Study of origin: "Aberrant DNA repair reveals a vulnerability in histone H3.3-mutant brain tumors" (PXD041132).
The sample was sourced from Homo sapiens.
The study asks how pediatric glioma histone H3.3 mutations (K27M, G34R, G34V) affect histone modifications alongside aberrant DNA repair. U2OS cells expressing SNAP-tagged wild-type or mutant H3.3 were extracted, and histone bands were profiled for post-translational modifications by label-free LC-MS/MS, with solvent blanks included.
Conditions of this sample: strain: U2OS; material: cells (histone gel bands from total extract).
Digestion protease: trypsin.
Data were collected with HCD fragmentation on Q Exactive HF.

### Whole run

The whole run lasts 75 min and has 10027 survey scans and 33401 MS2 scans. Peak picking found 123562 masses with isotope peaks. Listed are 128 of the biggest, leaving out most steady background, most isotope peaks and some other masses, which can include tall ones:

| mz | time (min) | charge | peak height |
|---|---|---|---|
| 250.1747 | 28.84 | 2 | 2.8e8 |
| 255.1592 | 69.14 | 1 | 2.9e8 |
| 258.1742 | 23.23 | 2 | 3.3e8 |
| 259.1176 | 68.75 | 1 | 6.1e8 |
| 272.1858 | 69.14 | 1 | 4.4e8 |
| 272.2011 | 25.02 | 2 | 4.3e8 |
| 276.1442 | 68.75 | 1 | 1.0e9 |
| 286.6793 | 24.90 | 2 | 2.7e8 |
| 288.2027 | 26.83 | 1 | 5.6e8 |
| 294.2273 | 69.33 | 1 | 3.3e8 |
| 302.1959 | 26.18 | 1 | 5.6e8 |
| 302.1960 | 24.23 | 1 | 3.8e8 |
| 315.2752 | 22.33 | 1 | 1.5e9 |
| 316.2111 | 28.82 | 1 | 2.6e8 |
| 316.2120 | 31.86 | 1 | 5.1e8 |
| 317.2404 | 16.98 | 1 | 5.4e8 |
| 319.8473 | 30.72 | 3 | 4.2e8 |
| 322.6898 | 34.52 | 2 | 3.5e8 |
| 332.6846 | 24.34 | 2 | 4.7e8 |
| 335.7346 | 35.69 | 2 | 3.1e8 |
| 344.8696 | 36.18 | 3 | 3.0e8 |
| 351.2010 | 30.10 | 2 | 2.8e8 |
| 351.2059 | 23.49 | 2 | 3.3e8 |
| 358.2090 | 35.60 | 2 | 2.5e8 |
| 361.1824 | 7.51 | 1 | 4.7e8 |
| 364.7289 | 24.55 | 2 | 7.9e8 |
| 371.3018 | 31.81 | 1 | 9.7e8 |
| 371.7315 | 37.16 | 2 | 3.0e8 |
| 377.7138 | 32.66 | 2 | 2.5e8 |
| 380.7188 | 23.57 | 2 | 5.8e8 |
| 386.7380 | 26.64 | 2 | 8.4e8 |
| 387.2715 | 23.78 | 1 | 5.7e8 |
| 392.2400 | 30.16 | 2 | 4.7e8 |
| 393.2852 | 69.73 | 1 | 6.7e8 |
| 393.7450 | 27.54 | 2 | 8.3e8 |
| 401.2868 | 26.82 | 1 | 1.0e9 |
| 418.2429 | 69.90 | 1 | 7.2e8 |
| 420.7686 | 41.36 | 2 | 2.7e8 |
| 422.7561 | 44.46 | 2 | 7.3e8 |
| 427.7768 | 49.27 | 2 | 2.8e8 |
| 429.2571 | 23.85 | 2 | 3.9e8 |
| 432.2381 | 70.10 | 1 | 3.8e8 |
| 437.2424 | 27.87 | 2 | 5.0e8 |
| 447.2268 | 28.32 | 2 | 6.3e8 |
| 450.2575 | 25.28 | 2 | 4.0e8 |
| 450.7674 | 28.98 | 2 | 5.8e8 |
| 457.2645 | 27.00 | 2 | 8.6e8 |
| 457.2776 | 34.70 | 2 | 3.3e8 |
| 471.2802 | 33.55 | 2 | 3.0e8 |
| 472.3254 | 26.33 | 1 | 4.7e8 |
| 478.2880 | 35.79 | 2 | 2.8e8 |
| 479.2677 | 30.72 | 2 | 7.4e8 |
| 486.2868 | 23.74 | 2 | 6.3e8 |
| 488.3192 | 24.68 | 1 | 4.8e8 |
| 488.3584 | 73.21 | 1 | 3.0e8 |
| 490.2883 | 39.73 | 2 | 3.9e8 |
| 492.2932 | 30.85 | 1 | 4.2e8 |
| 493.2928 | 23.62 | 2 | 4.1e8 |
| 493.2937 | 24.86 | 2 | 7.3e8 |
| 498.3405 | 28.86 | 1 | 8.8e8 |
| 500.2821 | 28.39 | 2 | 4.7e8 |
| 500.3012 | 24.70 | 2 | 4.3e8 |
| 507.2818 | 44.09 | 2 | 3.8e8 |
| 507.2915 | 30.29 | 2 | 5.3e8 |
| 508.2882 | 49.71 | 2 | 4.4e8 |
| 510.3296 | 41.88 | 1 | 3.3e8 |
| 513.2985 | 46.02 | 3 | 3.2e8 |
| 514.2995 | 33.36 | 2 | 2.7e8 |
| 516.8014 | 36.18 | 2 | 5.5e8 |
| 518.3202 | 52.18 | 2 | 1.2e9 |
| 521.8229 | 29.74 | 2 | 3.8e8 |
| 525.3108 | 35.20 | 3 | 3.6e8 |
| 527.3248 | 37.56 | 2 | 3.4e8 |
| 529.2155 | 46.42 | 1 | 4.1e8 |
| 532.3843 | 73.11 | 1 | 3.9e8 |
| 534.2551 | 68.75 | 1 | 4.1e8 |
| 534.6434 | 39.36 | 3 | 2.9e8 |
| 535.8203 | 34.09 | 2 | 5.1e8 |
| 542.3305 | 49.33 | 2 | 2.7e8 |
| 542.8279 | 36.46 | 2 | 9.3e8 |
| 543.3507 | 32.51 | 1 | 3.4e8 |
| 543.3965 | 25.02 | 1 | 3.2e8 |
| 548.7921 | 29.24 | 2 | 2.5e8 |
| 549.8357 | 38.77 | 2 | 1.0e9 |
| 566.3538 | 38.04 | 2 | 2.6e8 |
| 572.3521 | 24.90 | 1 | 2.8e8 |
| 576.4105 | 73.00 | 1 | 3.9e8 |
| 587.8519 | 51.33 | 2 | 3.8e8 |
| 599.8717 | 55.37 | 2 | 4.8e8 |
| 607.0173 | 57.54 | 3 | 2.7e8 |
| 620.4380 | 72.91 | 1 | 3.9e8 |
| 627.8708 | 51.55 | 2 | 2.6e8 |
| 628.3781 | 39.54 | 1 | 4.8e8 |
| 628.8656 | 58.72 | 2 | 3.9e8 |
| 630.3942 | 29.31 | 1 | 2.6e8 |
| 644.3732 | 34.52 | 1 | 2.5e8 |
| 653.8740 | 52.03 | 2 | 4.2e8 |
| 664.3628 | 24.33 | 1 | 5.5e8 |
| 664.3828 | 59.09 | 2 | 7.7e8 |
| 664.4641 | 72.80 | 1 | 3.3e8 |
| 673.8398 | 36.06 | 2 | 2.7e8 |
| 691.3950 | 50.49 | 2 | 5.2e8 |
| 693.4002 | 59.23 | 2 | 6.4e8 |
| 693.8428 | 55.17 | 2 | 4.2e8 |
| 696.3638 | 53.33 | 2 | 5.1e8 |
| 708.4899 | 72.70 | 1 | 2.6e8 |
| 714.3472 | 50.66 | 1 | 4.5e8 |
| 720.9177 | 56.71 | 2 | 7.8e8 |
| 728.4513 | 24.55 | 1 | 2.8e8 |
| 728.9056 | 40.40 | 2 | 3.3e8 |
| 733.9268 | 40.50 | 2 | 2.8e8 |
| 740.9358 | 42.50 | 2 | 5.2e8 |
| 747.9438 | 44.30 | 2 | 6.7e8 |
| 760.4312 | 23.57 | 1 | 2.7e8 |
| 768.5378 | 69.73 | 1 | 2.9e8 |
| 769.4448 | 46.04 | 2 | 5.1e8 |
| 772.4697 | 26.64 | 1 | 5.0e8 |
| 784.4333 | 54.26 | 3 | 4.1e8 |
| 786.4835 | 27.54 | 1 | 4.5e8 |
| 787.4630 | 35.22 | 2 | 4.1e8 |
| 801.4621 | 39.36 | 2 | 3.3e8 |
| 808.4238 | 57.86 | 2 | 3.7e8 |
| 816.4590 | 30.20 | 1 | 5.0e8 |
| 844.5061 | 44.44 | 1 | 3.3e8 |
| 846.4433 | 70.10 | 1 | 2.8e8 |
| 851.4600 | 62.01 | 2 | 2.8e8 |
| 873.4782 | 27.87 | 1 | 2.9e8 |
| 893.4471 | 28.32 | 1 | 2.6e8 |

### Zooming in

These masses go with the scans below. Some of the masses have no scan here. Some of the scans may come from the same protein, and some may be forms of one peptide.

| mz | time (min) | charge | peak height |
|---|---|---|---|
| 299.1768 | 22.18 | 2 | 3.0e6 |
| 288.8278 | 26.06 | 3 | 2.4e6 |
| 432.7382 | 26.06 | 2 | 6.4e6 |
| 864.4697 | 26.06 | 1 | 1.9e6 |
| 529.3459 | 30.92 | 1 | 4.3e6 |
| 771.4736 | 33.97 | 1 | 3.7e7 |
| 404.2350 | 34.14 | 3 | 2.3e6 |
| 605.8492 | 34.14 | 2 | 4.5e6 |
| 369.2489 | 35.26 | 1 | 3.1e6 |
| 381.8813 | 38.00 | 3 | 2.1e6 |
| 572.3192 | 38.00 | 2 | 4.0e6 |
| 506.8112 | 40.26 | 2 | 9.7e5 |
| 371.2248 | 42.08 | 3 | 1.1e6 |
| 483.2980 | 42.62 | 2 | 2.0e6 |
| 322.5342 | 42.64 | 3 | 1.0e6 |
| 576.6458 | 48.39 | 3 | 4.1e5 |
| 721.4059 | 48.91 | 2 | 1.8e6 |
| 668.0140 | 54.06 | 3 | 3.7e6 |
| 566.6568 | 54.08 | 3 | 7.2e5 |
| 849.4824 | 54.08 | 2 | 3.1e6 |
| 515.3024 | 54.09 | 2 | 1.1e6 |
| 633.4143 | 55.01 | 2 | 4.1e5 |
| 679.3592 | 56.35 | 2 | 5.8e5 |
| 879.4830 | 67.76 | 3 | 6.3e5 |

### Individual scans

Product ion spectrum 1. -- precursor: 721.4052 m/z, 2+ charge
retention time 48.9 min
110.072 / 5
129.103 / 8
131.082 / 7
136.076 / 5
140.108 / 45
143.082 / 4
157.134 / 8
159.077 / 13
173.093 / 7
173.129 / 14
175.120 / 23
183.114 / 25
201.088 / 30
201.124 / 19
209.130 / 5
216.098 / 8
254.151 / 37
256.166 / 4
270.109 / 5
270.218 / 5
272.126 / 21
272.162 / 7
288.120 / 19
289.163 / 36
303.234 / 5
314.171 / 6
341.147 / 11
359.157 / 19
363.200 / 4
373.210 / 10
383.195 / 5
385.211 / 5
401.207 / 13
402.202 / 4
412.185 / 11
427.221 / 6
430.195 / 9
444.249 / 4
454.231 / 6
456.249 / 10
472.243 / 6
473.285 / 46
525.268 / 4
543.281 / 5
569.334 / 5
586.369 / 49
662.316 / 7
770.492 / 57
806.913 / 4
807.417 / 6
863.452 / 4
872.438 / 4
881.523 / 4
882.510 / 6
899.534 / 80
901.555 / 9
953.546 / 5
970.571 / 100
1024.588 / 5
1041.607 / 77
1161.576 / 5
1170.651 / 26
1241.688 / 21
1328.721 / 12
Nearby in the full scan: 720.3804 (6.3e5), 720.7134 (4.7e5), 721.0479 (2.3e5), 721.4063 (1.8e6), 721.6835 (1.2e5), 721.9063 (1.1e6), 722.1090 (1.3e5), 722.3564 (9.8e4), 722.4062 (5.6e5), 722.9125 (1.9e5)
Interpreted peaks: 175.12 -> y1 +R; 289.16 -> y2 +N; 473.29 -> y3 +K[Propionyl]; 586.37 -> y4 +L; 770.49 -> y5 +K[Propionyl]; 899.53 -> y6 +E; 970.57 -> y7 +A; 1041.61 -> y8 +A; 1170.65 -> y9 +E; 1241.69 -> y10 +A; 1328.72 -> y11 +S; 201.12 -> b2 +LS; 272.16 -> b3 +A; 401.21 -> b4 +E; 472.24 -> b5 +A; 543.28 -> b6 +A; 881.52 -> y6-H2O; 882.51 -> y6-NH3; 953.55 -> y7-NH3; 1024.59 -> y8-NH3; 183.11 -> b2-H2O; 254.15 -> b3-H2O; 383.20 -> b4-H2O; 454.23 -> b5-H2O; 525.27 -> b6-H2O; 173.13 -> a2; 373.21 -> a4; 444.25 -> a5; 131.08 -> int SA-CO; 143.08 -> int AA; 159.08 -> int SA; 173.09 -> int AE-CO; 201.09 -> int AE; 270.11 -> int SAE-H2O; 272.13 -> int AEA; 288.12 -> int SAE; 314.17 -> int EK[Propionyl]; 359.16 -> int SAEA; 385.21 -> int AEK[Propionyl]; 456.25 -> int AAEK[Propionyl]
Proposed peptide: LSAEAAEK[Propionyl]LK[Propionyl]NR
Match confidence: 90%

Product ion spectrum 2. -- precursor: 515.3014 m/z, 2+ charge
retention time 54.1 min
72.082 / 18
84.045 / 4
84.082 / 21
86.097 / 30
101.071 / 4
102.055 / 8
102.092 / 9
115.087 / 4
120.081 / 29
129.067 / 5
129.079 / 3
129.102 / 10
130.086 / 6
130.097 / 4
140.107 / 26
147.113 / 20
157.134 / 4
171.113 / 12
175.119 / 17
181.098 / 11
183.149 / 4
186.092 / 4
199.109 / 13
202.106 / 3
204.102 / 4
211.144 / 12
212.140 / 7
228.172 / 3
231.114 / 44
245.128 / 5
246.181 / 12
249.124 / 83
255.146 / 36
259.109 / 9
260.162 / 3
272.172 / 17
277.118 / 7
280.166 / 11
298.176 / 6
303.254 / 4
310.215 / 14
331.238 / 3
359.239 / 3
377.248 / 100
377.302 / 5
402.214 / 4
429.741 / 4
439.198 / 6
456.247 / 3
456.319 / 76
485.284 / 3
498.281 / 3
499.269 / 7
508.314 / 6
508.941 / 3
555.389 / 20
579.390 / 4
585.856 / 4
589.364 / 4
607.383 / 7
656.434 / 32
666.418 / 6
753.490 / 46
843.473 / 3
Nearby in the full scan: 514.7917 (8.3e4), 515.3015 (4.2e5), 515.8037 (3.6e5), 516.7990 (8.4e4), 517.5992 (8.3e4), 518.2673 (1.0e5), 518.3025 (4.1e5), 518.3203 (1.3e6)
Interpreted peaks: 147.11 -> y1 +K; 246.18 -> y2 +V; 456.32 -> y4 +PL; 555.39 -> y5 +V; 656.43 -> y6 +T; 753.49 -> y7 +P; 377.25 -> y7^2; 277.12 -> b2 +EF; 129.10 -> y1-H2O; 130.09 -> y1-NH3; 228.17 -> y2-H2O; 259.11 -> b2-H2O; 102.06 -> a1; 249.12 -> a2; 171.11 -> int PT-CO; 181.10 -> int PT-H2O; 183.15 -> int PL-CO; 199.11 -> int PT; 211.14 -> int PL; 245.13 -> int FP; 280.17 -> int PTV-H2O; 298.18 -> int PTV; 310.22 -> int VPL; 508.31 -> int PTVPL; 607.38 -> int PTVPLV; 72.08 -> imm V; 84.05 -> imm E-H2O; 84.08 -> imm K-NH3; 86.10 -> imm L/I; 120.08 -> imm F
Proposed peptide: EFPTVPLVK
Match confidence: 99%

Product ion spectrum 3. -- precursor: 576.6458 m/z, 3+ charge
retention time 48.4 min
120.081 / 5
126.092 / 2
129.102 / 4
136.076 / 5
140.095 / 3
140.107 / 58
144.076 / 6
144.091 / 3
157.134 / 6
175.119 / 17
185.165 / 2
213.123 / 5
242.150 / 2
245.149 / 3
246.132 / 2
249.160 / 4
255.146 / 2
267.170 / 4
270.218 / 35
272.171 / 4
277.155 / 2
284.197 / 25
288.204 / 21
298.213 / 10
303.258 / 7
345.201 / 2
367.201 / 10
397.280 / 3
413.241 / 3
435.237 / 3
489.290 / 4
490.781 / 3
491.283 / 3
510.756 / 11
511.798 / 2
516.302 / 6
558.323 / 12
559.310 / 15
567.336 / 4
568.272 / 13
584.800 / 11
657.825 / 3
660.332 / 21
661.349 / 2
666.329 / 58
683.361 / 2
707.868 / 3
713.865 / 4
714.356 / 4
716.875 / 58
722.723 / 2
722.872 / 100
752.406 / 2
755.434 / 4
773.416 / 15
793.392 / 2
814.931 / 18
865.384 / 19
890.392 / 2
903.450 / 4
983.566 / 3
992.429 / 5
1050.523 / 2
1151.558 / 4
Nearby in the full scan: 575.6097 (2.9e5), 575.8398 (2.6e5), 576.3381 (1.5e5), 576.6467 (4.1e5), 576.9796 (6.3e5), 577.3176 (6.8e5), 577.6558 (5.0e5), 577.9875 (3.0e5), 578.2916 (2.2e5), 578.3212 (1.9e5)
Interpreted peaks: 175.12 -> y1 +R; 272.17 -> y2 +P; 435.24 -> y3 +Y; 584.80 -> y9^2; 666.33 -> y10^2 +Y; 722.87 -> y11^2 +I; 814.93 -> y12^2 +K[Propionyl]; 284.20 -> b2 +VK[Propionyl]; 397.28 -> b3 +I; 255.15 -> y2-NH3; 661.35 -> y5-NH3; 903.45 -> y7-NH3; 1050.52 -> y8-NH3; 1151.56 -> y9-NH3; 657.83 -> y10-NH3^2; 713.87 -> y11-H2O^2; 714.36 -> y11-NH3^2; 267.17 -> b2-NH3; 249.16 -> int IY-CO; 270.22 -> int K[Propionyl]I-CO; 277.16 -> int IY; 298.21 -> int K[Propionyl]I; 120.08 -> imm F; 136.08 -> imm Y
Proposed peptide: VK[Propionyl]IYTFNQSRYPR
Match confidence: 90%

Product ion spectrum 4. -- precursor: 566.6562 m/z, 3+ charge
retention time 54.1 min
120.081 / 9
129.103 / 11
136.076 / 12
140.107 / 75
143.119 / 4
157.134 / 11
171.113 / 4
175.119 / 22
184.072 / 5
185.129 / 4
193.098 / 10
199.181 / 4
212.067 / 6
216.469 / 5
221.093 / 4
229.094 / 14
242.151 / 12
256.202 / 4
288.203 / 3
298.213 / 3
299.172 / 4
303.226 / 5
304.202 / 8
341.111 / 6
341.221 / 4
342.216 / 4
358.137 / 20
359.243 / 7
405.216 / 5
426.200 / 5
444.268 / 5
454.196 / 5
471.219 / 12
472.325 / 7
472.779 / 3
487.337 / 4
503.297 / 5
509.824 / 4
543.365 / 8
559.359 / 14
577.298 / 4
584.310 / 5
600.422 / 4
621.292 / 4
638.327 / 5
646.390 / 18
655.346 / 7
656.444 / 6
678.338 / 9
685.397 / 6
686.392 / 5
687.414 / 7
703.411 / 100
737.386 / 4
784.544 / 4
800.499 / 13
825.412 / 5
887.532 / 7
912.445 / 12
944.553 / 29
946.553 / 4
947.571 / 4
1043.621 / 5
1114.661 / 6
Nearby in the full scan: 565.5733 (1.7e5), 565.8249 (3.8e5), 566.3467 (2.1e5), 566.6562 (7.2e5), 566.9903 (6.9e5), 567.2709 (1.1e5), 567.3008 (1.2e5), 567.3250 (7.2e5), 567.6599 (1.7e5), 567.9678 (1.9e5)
Interpreted peaks: 175.12 -> y1 +R; 359.24 -> y2 +K[Propionyl]; 472.33 -> y3 +L; 559.36 -> y4 +S; 646.39 -> y5 +S; 703.41 -> y6 +G; 887.53 -> y7 +K[Propionyl]; 444.27 -> y7^2; 944.55 -> y8 +G; 472.78 -> y8^2; 1043.62 -> y9 +V; 1114.66 -> y10 +A; 229.09 -> b2 +NN; 358.14 -> b3 +E; 471.22 -> b4 +L; 584.31 -> b5 +I; 655.35 -> b6 +A; 342.22 -> y2-NH3; 685.40 -> y6-H2O; 686.39 -> y6-NH3; 212.07 -> b2-NH3; 341.11 -> b3-NH3; 454.20 -> b4-NH3; 737.39 -> b7-NH3; 143.12 -> int AV-CO; 157.13 -> int IA-CO; 171.11 -> int AV; 185.13 -> int IA; 242.15 -> int GK[Propionyl]; 298.21 -> int LK[Propionyl]; 299.17 -> int GK[Propionyl]G; 341.22 -> int VGK[Propionyl]
Proposed peptide: NNELIAVGK[Propionyl]GSSLK[Propionyl]R
Match confidence: 90%

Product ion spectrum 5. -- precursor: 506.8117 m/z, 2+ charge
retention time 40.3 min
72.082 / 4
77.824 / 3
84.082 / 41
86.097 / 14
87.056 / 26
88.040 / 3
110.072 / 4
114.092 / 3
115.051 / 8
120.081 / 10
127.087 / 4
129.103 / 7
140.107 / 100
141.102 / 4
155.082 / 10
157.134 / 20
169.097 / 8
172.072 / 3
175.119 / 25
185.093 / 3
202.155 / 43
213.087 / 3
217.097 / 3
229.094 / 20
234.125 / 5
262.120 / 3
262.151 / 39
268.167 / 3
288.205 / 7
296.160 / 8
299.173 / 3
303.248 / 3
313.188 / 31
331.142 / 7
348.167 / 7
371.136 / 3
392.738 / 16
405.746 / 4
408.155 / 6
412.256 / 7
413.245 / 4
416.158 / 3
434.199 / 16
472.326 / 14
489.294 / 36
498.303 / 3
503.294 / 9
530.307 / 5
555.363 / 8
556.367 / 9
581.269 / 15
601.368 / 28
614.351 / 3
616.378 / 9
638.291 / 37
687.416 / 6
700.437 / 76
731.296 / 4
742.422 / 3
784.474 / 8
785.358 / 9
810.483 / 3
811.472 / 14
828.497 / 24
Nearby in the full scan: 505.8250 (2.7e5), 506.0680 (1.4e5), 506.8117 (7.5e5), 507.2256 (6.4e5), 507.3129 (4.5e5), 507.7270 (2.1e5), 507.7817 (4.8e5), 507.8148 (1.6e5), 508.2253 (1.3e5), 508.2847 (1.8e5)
Interpreted peaks: 175.12 -> y1 +R; 288.21 -> y2 +I; 472.33 -> y3 +K[Propionyl]; 601.37 -> y4 +E; 700.44 -> y5 +V; 828.50 -> y6 +Q; 313.19 -> b2 +K[Propionyl]Q; 412.26 -> b3 +V; 810.48 -> y6-H2O; 811.47 -> y6-NH3; 405.75 -> y6-H2O^2; 296.16 -> b2-NH3; 262.15 -> b4-H2O^2; 157.13 -> a1; 498.30 -> precursor-NH3^2; 72.08 -> imm V; 86.10 -> imm L/I
Proposed peptide: K[Propionyl]QVEK[Propionyl]IR
Match confidence: 90%

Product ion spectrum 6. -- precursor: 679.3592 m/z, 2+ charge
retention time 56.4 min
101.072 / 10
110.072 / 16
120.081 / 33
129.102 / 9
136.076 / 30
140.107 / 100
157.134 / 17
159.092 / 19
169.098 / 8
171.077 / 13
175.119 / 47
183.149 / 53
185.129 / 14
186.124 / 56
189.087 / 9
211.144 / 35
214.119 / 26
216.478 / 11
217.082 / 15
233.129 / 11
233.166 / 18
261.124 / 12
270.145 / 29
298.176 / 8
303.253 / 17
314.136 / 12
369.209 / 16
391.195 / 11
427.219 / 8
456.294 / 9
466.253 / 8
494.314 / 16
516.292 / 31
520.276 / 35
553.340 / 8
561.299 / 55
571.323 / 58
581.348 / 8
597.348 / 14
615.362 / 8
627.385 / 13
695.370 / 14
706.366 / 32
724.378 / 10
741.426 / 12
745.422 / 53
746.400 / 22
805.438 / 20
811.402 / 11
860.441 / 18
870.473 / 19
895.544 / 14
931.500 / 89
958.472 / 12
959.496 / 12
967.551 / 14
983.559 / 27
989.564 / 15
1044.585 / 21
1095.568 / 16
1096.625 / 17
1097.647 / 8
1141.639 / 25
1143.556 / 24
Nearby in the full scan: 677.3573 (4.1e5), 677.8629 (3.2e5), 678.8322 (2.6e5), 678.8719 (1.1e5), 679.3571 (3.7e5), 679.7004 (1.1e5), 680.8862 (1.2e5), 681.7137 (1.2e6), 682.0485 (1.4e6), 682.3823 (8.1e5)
Interpreted peaks: 175.12 -> y1 +R; 391.20 -> y3 +SE; 561.30 -> y5 +GL; 745.42 -> y6 +K[Propionyl]; 931.50 -> y7 +W; 466.25 -> y7^2; 1044.59 -> y8 +L; 1141.64 -> y9 +P; 571.32 -> y9^2; 217.08 -> b2 +TD; 314.14 -> b3 +P; 427.22 -> b4 +L; 189.09 -> a2; 581.35 -> int PLWK[Propionyl]; 159.09 -> imm W
Proposed peptide: TDPLWK[Propionyl]GLSER
Match confidence: 90%

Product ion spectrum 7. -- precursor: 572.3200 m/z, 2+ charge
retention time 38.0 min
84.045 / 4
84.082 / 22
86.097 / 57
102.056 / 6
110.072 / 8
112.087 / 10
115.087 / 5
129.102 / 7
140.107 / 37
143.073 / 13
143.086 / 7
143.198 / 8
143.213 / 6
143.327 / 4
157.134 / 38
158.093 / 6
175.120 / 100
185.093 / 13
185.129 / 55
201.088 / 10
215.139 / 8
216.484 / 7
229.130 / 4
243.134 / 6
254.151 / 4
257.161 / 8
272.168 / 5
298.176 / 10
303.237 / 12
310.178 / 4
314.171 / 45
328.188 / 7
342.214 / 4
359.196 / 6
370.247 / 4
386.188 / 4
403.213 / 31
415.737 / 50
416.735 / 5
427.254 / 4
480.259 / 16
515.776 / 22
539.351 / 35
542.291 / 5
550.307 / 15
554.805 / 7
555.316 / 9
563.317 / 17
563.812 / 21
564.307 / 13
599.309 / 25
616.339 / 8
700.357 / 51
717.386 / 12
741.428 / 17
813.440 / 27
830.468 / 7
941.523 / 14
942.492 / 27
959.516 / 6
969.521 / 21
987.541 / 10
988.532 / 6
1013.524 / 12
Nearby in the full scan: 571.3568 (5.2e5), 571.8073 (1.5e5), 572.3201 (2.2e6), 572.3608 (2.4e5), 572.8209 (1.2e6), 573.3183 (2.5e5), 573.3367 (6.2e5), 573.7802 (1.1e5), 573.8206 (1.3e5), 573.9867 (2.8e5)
Interpreted peaks: 175.12 -> y1 +R; 403.21 -> y3 +PM; 616.34 -> y5 +GR; 717.39 -> y6 +T; 359.20 -> y6^2; 830.47 -> y7 +L; 415.74 -> y7^2; 959.52 -> y8 +E; 480.26 -> y8^2; 515.78 -> y9^2 +A; 185.13 -> b2 +LA; 314.17 -> b3 +E; 427.25 -> b4 +L; 741.43 -> b7 +TGR; 969.52 -> b9 +PM; 158.09 -> y1-NH3; 386.19 -> y3-NH3; 542.29 -> y4-NH3; 599.31 -> y5-NH3; 700.36 -> y6-NH3; 813.44 -> y7-NH3; 942.49 -> y8-NH3; 1013.52 -> y9-NH3; 157.13 -> a2; 941.52 -> a9; 563.32 -> precursor-H2O^2; 563.81 -> precursor-NH3^2; 201.09 -> int AE; 215.14 -> int LT; 243.13 -> int EL; 84.05 -> imm E-H2O; 86.10 -> imm L/I; 102.06 -> imm E; 112.09 -> imm R-NH3
Proposed peptide: LAELTGRPMR
Match confidence: 99%

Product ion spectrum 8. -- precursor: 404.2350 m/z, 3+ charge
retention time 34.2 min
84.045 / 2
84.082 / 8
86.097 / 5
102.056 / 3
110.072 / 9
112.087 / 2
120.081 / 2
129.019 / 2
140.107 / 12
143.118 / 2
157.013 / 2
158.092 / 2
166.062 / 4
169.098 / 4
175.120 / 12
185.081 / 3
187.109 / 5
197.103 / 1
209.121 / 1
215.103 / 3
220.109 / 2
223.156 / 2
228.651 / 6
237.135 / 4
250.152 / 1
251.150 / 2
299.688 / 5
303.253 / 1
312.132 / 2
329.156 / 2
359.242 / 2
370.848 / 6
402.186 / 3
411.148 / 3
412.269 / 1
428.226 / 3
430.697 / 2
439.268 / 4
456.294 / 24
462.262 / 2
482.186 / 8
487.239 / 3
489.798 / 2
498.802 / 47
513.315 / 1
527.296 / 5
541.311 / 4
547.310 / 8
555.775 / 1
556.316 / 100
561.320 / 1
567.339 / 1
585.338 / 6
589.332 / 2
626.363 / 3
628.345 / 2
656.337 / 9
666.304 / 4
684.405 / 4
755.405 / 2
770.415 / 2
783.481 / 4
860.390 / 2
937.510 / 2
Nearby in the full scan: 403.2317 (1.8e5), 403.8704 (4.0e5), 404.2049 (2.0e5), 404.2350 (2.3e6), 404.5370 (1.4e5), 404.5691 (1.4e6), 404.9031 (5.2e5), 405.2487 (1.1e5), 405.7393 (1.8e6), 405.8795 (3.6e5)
Interpreted peaks: 175.12 -> y1 +R; 359.24 -> y2 +K[Propionyl]; 456.29 -> y3 +P; 228.65 -> y3^2; 585.34 -> y4 +E; 684.41 -> y5 +V; 783.48 -> y6 +V; 498.80 -> y8^2 +GR; 556.32 -> y9^2 +D; 215.10 -> b2 +VD; 428.23 -> b4 +GR; 527.30 -> b5 +V; 626.36 -> b6 +V; 755.41 -> b7 +E; 158.09 -> y1-NH3; 439.27 -> y3-NH3; 489.80 -> y8-H2O^2; 547.31 -> y9-H2O^2; 187.11 -> a2; 329.16 -> int DGR; 412.27 -> int GRVV; 84.05 -> imm E-H2O; 102.06 -> imm E; 112.09 -> imm R-NH3
Proposed peptide: VDGRVVEPK[Propionyl]R
Match confidence: 90%

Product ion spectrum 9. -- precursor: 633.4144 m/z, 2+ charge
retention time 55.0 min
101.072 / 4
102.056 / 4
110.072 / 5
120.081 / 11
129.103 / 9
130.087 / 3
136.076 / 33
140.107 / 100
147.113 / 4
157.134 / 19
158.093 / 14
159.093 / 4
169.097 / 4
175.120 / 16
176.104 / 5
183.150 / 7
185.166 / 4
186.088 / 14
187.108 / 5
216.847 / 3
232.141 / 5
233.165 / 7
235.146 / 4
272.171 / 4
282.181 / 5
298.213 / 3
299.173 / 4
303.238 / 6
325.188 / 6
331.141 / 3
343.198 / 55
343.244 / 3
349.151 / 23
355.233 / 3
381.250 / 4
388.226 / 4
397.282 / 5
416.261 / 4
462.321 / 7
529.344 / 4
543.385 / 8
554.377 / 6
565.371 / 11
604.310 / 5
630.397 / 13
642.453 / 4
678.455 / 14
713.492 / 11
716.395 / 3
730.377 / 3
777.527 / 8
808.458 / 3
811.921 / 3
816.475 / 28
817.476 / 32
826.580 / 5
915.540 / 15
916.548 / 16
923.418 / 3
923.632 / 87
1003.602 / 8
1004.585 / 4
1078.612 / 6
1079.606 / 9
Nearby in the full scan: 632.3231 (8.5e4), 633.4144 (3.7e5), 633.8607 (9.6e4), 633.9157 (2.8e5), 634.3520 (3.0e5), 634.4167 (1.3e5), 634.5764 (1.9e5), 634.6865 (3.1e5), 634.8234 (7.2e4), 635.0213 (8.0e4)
Interpreted peaks: 147.11 -> y1 +K; 543.39 -> y4 +K[Propionyl]LV; 642.45 -> y5 +V; 713.49 -> y6 +A; 826.58 -> y7 +I; 923.63 -> y8 +P; 462.32 -> y8^2; 554.38 -> y9^2 +K[Propionyl]; 343.20 -> b3 +TGK[Propionyl]; 129.10 -> y1-H2O; 130.09 -> y1-NH3; 325.19 -> b3-H2O; 282.18 -> int PIA; 355.23 -> int AVK[Propionyl]; 381.25 -> int PIAV; 397.28 -> int VK[Propionyl]L; 565.37 -> int PIAVK[Propionyl]; 678.46 -> int PIAVK[Propionyl]L
Proposed peptide: TGK[Propionyl]PIAVK[Propionyl]LVK
Match confidence: 90%

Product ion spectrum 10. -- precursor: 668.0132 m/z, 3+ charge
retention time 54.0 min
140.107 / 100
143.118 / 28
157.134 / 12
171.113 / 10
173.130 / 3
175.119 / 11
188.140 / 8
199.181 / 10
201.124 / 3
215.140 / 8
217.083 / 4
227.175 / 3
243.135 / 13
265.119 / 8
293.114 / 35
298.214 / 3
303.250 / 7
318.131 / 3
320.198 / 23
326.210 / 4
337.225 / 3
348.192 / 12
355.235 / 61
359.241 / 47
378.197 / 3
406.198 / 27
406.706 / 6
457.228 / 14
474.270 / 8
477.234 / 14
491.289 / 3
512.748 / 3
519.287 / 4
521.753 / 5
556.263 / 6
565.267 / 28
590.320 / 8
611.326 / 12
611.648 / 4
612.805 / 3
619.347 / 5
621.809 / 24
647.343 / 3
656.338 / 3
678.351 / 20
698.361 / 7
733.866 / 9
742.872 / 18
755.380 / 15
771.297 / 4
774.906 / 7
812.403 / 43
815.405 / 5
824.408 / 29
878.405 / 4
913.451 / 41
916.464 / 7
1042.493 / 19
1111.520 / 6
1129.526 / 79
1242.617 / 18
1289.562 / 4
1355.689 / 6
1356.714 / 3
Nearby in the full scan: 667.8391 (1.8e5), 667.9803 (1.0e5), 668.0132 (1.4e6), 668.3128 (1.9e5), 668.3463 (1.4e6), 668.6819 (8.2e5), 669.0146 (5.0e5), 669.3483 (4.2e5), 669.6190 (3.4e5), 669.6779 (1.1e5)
Interpreted peaks: 175.12 -> y1 +R; 359.24 -> y2 +K[Propionyl]; 474.27 -> y3 +D; 611.33 -> y4 +H; 698.36 -> y5 +S; 755.38 -> y6 +G; 378.20 -> y6^2; 812.40 -> y7 +G; 406.71 -> y7^2; 913.45 -> y8 +T; 457.23 -> y8^2; 1042.49 -> y9 +E; 521.75 -> y9^2; 1129.53 -> y10 +S; 565.27 -> y10^2; 1242.62 -> y11 +I; 621.81 -> y11^2; 1355.69 -> y12 +L; 678.35 -> y12^2; 742.87 -> y13^2 +E; 824.41 -> y14^2 +Y; 916.46 -> y15^2 +K[Propionyl]; 171.11 -> b2 +GL; 355.24 -> b3 +K[Propionyl]; 647.34 -> b5 +YE; 512.75 -> y9-H2O^2; 1111.52 -> y10-H2O; 556.26 -> y10-H2O^2; 612.81 -> y11-H2O^2; 733.87 -> y13-H2O^2; 815.41 -> y14-H2O^2; 337.23 -> b3-H2O; 143.12 -> a2; 619.35 -> a5; 173.13 -> int IS-CO; 199.18 -> int LI-CO; 201.12 -> int IS; 215.14 -> int EL-CO; 217.08 -> int SE; 227.18 -> int LI; 243.14 -> int EL; 265.12 -> int YE-CO; 293.11 -> int YE; 298.21 -> int LK[Propionyl]; 318.13 -> int SET; 320.20 -> int K[Propionyl]Y-CO; 348.19 -> int K[Propionyl]Y; 406.20 -> int YEL; 477.23 -> int K[Propionyl]YE; 590.32 -> int LK[Propionyl]YE
Proposed peptide: GLK[Propionyl]YELISETGGSHDK[Propionyl]R
Match confidence: 90%

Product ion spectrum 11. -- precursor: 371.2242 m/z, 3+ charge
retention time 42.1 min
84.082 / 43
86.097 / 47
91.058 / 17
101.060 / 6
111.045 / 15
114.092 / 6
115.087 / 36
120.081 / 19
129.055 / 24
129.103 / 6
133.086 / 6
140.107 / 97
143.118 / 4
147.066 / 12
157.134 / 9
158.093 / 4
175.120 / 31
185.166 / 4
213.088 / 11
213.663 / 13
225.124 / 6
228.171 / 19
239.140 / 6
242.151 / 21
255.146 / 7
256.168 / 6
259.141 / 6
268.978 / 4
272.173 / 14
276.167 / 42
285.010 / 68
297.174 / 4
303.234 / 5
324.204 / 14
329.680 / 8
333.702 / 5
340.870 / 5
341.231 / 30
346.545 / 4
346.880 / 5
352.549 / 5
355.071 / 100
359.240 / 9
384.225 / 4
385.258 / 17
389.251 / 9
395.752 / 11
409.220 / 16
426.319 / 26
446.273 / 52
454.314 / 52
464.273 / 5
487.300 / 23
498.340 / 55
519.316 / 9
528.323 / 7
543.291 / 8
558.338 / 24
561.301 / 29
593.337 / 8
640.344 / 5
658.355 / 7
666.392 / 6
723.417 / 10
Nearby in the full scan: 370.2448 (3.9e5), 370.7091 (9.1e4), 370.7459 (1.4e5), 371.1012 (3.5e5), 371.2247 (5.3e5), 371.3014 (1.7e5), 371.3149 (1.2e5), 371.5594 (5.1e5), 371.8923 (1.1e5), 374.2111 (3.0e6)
Interpreted peaks: 175.12 -> y1 +R; 276.17 -> y2 +T; 389.25 -> y3 +L; 446.27 -> y4 +G; 561.30 -> y5 +D; 658.36 -> y6 +P; 329.68 -> y6^2; 464.27 -> y8^2 +RL; 341.23 -> b2 +K[Propionyl]R; 454.31 -> b3 +L; 666.39 -> b5 +PD; 333.70 -> b5^2; 723.42 -> b6 +G; 158.09 -> y1-NH3; 259.14 -> y2-NH3; 543.29 -> y5-H2O; 640.34 -> y6-H2O; 324.20 -> b2-NH3; 157.13 -> a1; 426.32 -> a3; 86.10 -> imm L/I
Proposed peptide: K[Propionyl]RLPDGLTR
Match confidence: 80%
Also possible: [Propionyl]-KRLPDGLTR (confidence 5%)
Same sequence; the site is what is uncertain.

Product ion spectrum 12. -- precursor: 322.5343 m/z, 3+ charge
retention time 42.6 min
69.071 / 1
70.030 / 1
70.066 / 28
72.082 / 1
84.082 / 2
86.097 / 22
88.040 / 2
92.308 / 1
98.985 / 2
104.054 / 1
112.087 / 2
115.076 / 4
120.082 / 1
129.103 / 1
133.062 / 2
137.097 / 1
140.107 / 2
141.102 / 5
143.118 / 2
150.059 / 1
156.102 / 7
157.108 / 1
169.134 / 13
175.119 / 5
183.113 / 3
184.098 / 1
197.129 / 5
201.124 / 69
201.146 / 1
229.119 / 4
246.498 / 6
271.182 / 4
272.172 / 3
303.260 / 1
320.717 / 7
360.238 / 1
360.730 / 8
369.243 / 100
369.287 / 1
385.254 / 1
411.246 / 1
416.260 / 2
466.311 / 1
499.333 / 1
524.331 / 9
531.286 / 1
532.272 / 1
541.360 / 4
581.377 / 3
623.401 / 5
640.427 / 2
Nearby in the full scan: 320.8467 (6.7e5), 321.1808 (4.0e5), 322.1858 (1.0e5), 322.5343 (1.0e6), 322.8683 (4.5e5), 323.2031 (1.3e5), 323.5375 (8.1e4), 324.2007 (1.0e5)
Interpreted peaks: 175.12 -> y1 +R; 272.17 -> y2 +P; 541.36 -> y4 +LR; 271.18 -> y4^2; 640.43 -> y5 +V; 320.72 -> y5^2; 369.24 -> y6^2 +P; 246.50 -> y6^3; 229.12 -> b2 +DI; 157.11 -> y1-H2O; 411.25 -> y3-NH3; 524.33 -> y4-NH3; 623.40 -> y5-NH3; 360.73 -> y6-NH3^2; 88.04 -> a1; 201.12 -> a2; 169.13 -> int PV-CO; 197.13 -> int PV; 466.31 -> int PVLR; 70.07 -> imm P; 72.08 -> imm V; 86.10 -> imm L/I; 112.09 -> imm R-NH3
Proposed peptide: DIPVLRPR
Match confidence: 98%

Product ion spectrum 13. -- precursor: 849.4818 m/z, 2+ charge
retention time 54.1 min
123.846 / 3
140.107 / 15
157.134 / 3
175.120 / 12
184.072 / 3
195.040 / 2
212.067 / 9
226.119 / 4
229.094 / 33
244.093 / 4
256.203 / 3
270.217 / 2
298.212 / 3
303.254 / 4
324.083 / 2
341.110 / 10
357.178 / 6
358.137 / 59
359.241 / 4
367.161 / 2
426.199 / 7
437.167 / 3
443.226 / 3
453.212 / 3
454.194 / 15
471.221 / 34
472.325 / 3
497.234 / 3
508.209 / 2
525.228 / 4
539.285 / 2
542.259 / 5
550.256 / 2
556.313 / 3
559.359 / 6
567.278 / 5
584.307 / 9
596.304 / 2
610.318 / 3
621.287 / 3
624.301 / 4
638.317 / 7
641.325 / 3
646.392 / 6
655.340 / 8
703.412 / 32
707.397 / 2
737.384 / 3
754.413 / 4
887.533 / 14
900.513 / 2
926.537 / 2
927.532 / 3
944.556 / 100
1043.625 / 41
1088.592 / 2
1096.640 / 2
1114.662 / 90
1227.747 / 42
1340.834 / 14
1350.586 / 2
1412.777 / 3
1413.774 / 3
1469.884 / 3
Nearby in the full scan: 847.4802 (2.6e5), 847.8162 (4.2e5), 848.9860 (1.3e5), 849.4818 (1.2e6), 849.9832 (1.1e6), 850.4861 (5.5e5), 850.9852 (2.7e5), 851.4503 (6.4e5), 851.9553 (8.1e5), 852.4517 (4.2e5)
The same neutral mass as scan 4, in a different charge state and at about the same time. Recurring here: scan 4's y3, y4, y5, y6, y7, y8, y9 and y10.
Interpreted peaks: 175.12 -> y1 +R; 359.24 -> y2 +K[Propionyl]; 472.33 -> y3 +L; 559.36 -> y4 +S; 646.39 -> y5 +S; 703.41 -> y6 +G; 887.53 -> y7 +K[Propionyl]; 944.56 -> y8 +G; 1043.63 -> y9 +V; 1114.66 -> y10 +A; 1227.75 -> y11 +I; 1340.83 -> y12 +L; 1469.88 -> y13 +E; 229.09 -> b2 +NN; 358.14 -> b3 +E; 471.22 -> b4 +L; 584.31 -> b5 +I; 655.34 -> b6 +A; 754.41 -> b7 +V; 926.54 -> y8-H2O; 927.53 -> y8-NH3; 212.07 -> b2-NH3; 341.11 -> b3-NH3; 453.21 -> b4-H2O; 454.19 -> b4-NH3; 567.28 -> b5-NH3; 638.32 -> b6-NH3; 737.38 -> b7-NH3; 443.23 -> a4; 556.31 -> a5; 244.09 -> int NE; 270.22 -> int LK[Propionyl]-CO; 298.21 -> int LK[Propionyl]; 357.18 -> int NEL
Proposed peptide: NNELIAVGK[Propionyl]GSSLK[Propionyl]R
Match confidence: 90%

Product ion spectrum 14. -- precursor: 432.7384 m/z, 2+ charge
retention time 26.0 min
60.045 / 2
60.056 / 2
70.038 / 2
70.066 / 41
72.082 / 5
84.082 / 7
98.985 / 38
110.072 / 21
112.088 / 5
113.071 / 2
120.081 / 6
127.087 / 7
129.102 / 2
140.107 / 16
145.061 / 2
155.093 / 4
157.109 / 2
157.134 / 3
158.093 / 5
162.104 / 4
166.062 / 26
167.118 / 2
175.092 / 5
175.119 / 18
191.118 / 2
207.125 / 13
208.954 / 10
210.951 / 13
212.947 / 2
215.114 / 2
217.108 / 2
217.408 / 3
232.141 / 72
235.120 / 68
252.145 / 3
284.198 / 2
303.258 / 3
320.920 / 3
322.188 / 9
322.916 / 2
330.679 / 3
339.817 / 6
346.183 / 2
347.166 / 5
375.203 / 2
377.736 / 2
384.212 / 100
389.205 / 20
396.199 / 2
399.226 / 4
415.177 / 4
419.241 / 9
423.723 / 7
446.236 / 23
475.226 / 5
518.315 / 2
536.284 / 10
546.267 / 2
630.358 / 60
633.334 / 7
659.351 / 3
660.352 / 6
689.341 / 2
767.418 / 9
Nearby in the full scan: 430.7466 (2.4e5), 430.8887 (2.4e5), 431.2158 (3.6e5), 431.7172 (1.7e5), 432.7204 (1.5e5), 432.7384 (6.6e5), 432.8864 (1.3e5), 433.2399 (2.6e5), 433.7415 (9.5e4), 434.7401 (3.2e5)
Interpreted peaks: 175.12 -> y1 +R; 232.14 -> y2 +G; 347.17 -> y3 +D; 446.24 -> y4 +V; 630.36 -> y5 +K[Propionyl]; 767.42 -> y6 +H; 384.21 -> y6^2; 235.12 -> b2 +PH; 419.24 -> b3 +K[Propionyl]; 518.32 -> b4 +V; 633.33 -> b5 +D; 157.11 -> y1-H2O; 158.09 -> y1-NH3; 215.11 -> y2-NH3; 217.11 -> b2-H2O; 207.13 -> a2; 284.20 -> int K[Propionyl]V; 322.19 -> int HK[Propionyl]; 399.23 -> int K[Propionyl]VD; 536.28 -> int HK[Propionyl]VD; 70.07 -> imm P; 72.08 -> imm V; 110.07 -> imm H; 112.09 -> imm R-NH3
Proposed peptide: PHK[Propionyl]VDGR
Match confidence: 90%

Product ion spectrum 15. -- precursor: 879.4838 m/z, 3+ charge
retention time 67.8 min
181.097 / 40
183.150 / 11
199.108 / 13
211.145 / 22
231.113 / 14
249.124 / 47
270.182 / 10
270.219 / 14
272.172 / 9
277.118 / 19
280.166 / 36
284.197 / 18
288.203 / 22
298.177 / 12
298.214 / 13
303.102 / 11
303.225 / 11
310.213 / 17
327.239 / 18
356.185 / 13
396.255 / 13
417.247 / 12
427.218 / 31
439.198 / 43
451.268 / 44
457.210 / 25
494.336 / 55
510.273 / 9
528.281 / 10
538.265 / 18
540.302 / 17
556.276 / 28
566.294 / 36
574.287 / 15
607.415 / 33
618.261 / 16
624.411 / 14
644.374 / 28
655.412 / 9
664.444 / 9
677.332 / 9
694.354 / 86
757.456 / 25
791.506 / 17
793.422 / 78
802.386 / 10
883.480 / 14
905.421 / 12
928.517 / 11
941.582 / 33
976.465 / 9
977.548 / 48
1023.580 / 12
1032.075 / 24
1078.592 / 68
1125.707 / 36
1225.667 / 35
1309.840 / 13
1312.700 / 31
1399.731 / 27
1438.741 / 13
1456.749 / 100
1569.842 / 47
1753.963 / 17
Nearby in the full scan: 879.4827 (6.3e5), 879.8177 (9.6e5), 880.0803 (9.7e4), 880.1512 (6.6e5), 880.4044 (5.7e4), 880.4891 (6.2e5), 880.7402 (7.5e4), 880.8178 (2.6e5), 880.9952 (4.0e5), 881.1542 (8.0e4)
Interpreted peaks: 288.20 -> y2 +LR; 451.27 -> y3 +Y; 566.29 -> y4 +D; 694.35 -> y5 +Q; 793.42 -> y6 +V; 977.55 -> y7 +K[Propionyl]; 1078.59 -> y8 +T; 1225.67 -> y9 +F; 1312.70 -> y10 +S; 1399.73 -> y11 +S; 1456.75 -> y12 +G; 1569.84 -> y13 +L; 1753.96 -> y14 +K[Propionyl]; 1032.08 -> y17^2 +PLV; 277.12 -> b2 +EF; 574.29 -> b5 +PTV; 883.48 -> b8 +PLV; 677.33 -> y5-NH3; 1438.74 -> y12-H2O; 1023.58 -> y17-NH3^2; 457.21 -> b4-H2O; 556.28 -> b5-H2O; 249.12 -> a2; 181.10 -> int PT-H2O; 183.15 -> int PL-CO; 199.11 -> int PT; 211.15 -> int PL; 270.22 -> int K[Propionyl]L-CO; 280.17 -> int PTV-H2O; 284.20 -> int VK[Propionyl]; 298.18 -> int PTV; 298.21 -> int K[Propionyl]L; 310.21 -> int VPL; 494.34 -> int PLVK[Propionyl]; 607.42 -> int PLVK[Propionyl]L; 664.44 -> int PLVK[Propionyl]LG
Proposed peptide: EFPTVPLVK[Propionyl]LGSSFTK[Propionyl]VQDYLR
Match confidence: 90%

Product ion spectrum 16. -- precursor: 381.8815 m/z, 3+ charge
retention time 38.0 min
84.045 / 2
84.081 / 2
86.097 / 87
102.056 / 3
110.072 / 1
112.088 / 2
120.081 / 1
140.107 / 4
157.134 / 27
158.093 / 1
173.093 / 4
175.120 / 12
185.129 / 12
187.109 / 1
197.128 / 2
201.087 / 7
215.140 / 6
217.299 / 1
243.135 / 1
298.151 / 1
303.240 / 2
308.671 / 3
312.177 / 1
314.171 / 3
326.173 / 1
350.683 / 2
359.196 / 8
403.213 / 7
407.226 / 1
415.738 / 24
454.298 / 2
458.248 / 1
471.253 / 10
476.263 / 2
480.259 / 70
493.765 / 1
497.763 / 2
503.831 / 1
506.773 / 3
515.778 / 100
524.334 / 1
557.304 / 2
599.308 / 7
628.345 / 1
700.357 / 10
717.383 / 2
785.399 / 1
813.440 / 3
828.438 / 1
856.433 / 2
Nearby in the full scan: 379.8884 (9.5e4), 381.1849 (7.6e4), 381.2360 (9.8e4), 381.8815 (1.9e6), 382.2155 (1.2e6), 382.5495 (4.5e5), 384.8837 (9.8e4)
Same neutral mass as scan 7, at another charge and at about the same time. The peaks in common include scan 7's b3, y1, y3, y6, y6^2, y7^2, y8^2 and y9^2.
Interpreted peaks: 175.12 -> y1 +R; 403.21 -> y3 +PM; 308.67 -> y5^2 +GR; 717.38 -> y6 +T; 359.20 -> y6^2; 415.74 -> y7^2 +L; 480.26 -> y8^2 +E; 515.78 -> y9^2 +A; 185.13 -> b2 +LA; 314.17 -> b3 +E; 158.09 -> y1-NH3; 599.31 -> y5-NH3; 700.36 -> y6-NH3; 350.68 -> y6-NH3^2; 813.44 -> y7-NH3; 407.23 -> y7-NH3^2; 471.25 -> y8-H2O^2; 506.77 -> y9-H2O^2; 476.26 -> b9-H2O^2; 157.13 -> a2; 173.09 -> int AE-CO; 197.13 -> int LT-H2O; 201.09 -> int AE; 215.14 -> int LT; 243.14 -> int EL; 84.05 -> imm E-H2O; 86.10 -> imm L/I; 102.06 -> imm E; 112.09 -> imm R-NH3
Proposed peptide: LAELTGRPMR
Match confidence: 99%

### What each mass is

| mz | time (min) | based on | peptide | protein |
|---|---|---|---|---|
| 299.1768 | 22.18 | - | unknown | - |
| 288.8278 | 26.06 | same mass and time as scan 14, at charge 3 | PHK[Propionyl]VDGR | HNRNPA1 (or a close relative) |
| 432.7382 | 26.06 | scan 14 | PHK[Propionyl]VDGR | HNRNPA1 (or a close relative) |
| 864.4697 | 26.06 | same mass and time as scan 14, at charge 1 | PHK[Propionyl]VDGR | HNRNPA1 (or a close relative) |
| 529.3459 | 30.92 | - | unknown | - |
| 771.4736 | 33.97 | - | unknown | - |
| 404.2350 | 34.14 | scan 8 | VDGRVVEPK[Propionyl]R | HNRNPA1 (or a close relative) |
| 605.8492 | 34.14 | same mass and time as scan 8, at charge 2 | VDGRVVEPK[Propionyl]R | HNRNPA1 (or a close relative) |
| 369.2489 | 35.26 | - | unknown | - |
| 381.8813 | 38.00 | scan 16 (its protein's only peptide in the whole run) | LAELTGRPMR | BRCC3 (rests on one peptide) |
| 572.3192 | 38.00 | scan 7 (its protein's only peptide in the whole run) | LAELTGRPMR | BRCC3 (rests on one peptide) |
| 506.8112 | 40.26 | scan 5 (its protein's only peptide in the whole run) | K[Propionyl]QVEK[Propionyl]IR | MOV10 (or a close relative) (rests on one peptide) |
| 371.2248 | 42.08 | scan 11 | K[Propionyl]RLPDGLTR (site uncertain) | MCM5 |
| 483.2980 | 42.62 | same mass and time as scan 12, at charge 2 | DIPVLRPR | MRM1 |
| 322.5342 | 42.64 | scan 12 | DIPVLRPR | MRM1 |
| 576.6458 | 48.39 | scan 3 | VK[Propionyl]IYTFNQSRYPR | UGP2 |
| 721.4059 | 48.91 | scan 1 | LSAEAAEK[Propionyl]LK[Propionyl]NR | MCM5 |
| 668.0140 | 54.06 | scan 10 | GLK[Propionyl]YELISETGGSHDK[Propionyl]R | ILF3 (or a close relative) |
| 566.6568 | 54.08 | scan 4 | NNELIAVGK[Propionyl]GSSLK[Propionyl]R | CCN1 |
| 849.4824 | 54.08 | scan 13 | NNELIAVGK[Propionyl]GSSLK[Propionyl]R | CCN1 |
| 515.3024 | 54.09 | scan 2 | EFPTVPLVK | UGP2 |
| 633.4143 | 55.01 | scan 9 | TGK[Propionyl]PIAVK[Propionyl]LVK | CSDE1 |
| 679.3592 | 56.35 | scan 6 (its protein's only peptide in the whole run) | TDPLWK[Propionyl]GLSER | FBXW11 (rests on one peptide) |
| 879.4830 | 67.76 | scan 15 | EFPTVPLVK[Propionyl]LGSSFTK[Propionyl]VQDYLR | UGP2 |

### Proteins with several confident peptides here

- Scans 1 and 11: 2 peptides of DNA replication licensing factor MCM5 (MCM5, P33992). These scans cover residues 363-371 and 574-585 of its 734 residues.
- Scans 2, 3 and 15: 3 peptides of UTP--glucose-1-phosphate uridylyltransferase (UGP2, Q16851). These scans cover residues 183-195 and 423-444 of its 508 residues.
- Scans 8 and 14: 2 peptides of Heterogeneous nuclear ribonucleoprotein A1 (HNRNPA1, P09651). These scans cover residues 76-88 of its 372 residues. Each could also come from a close relative.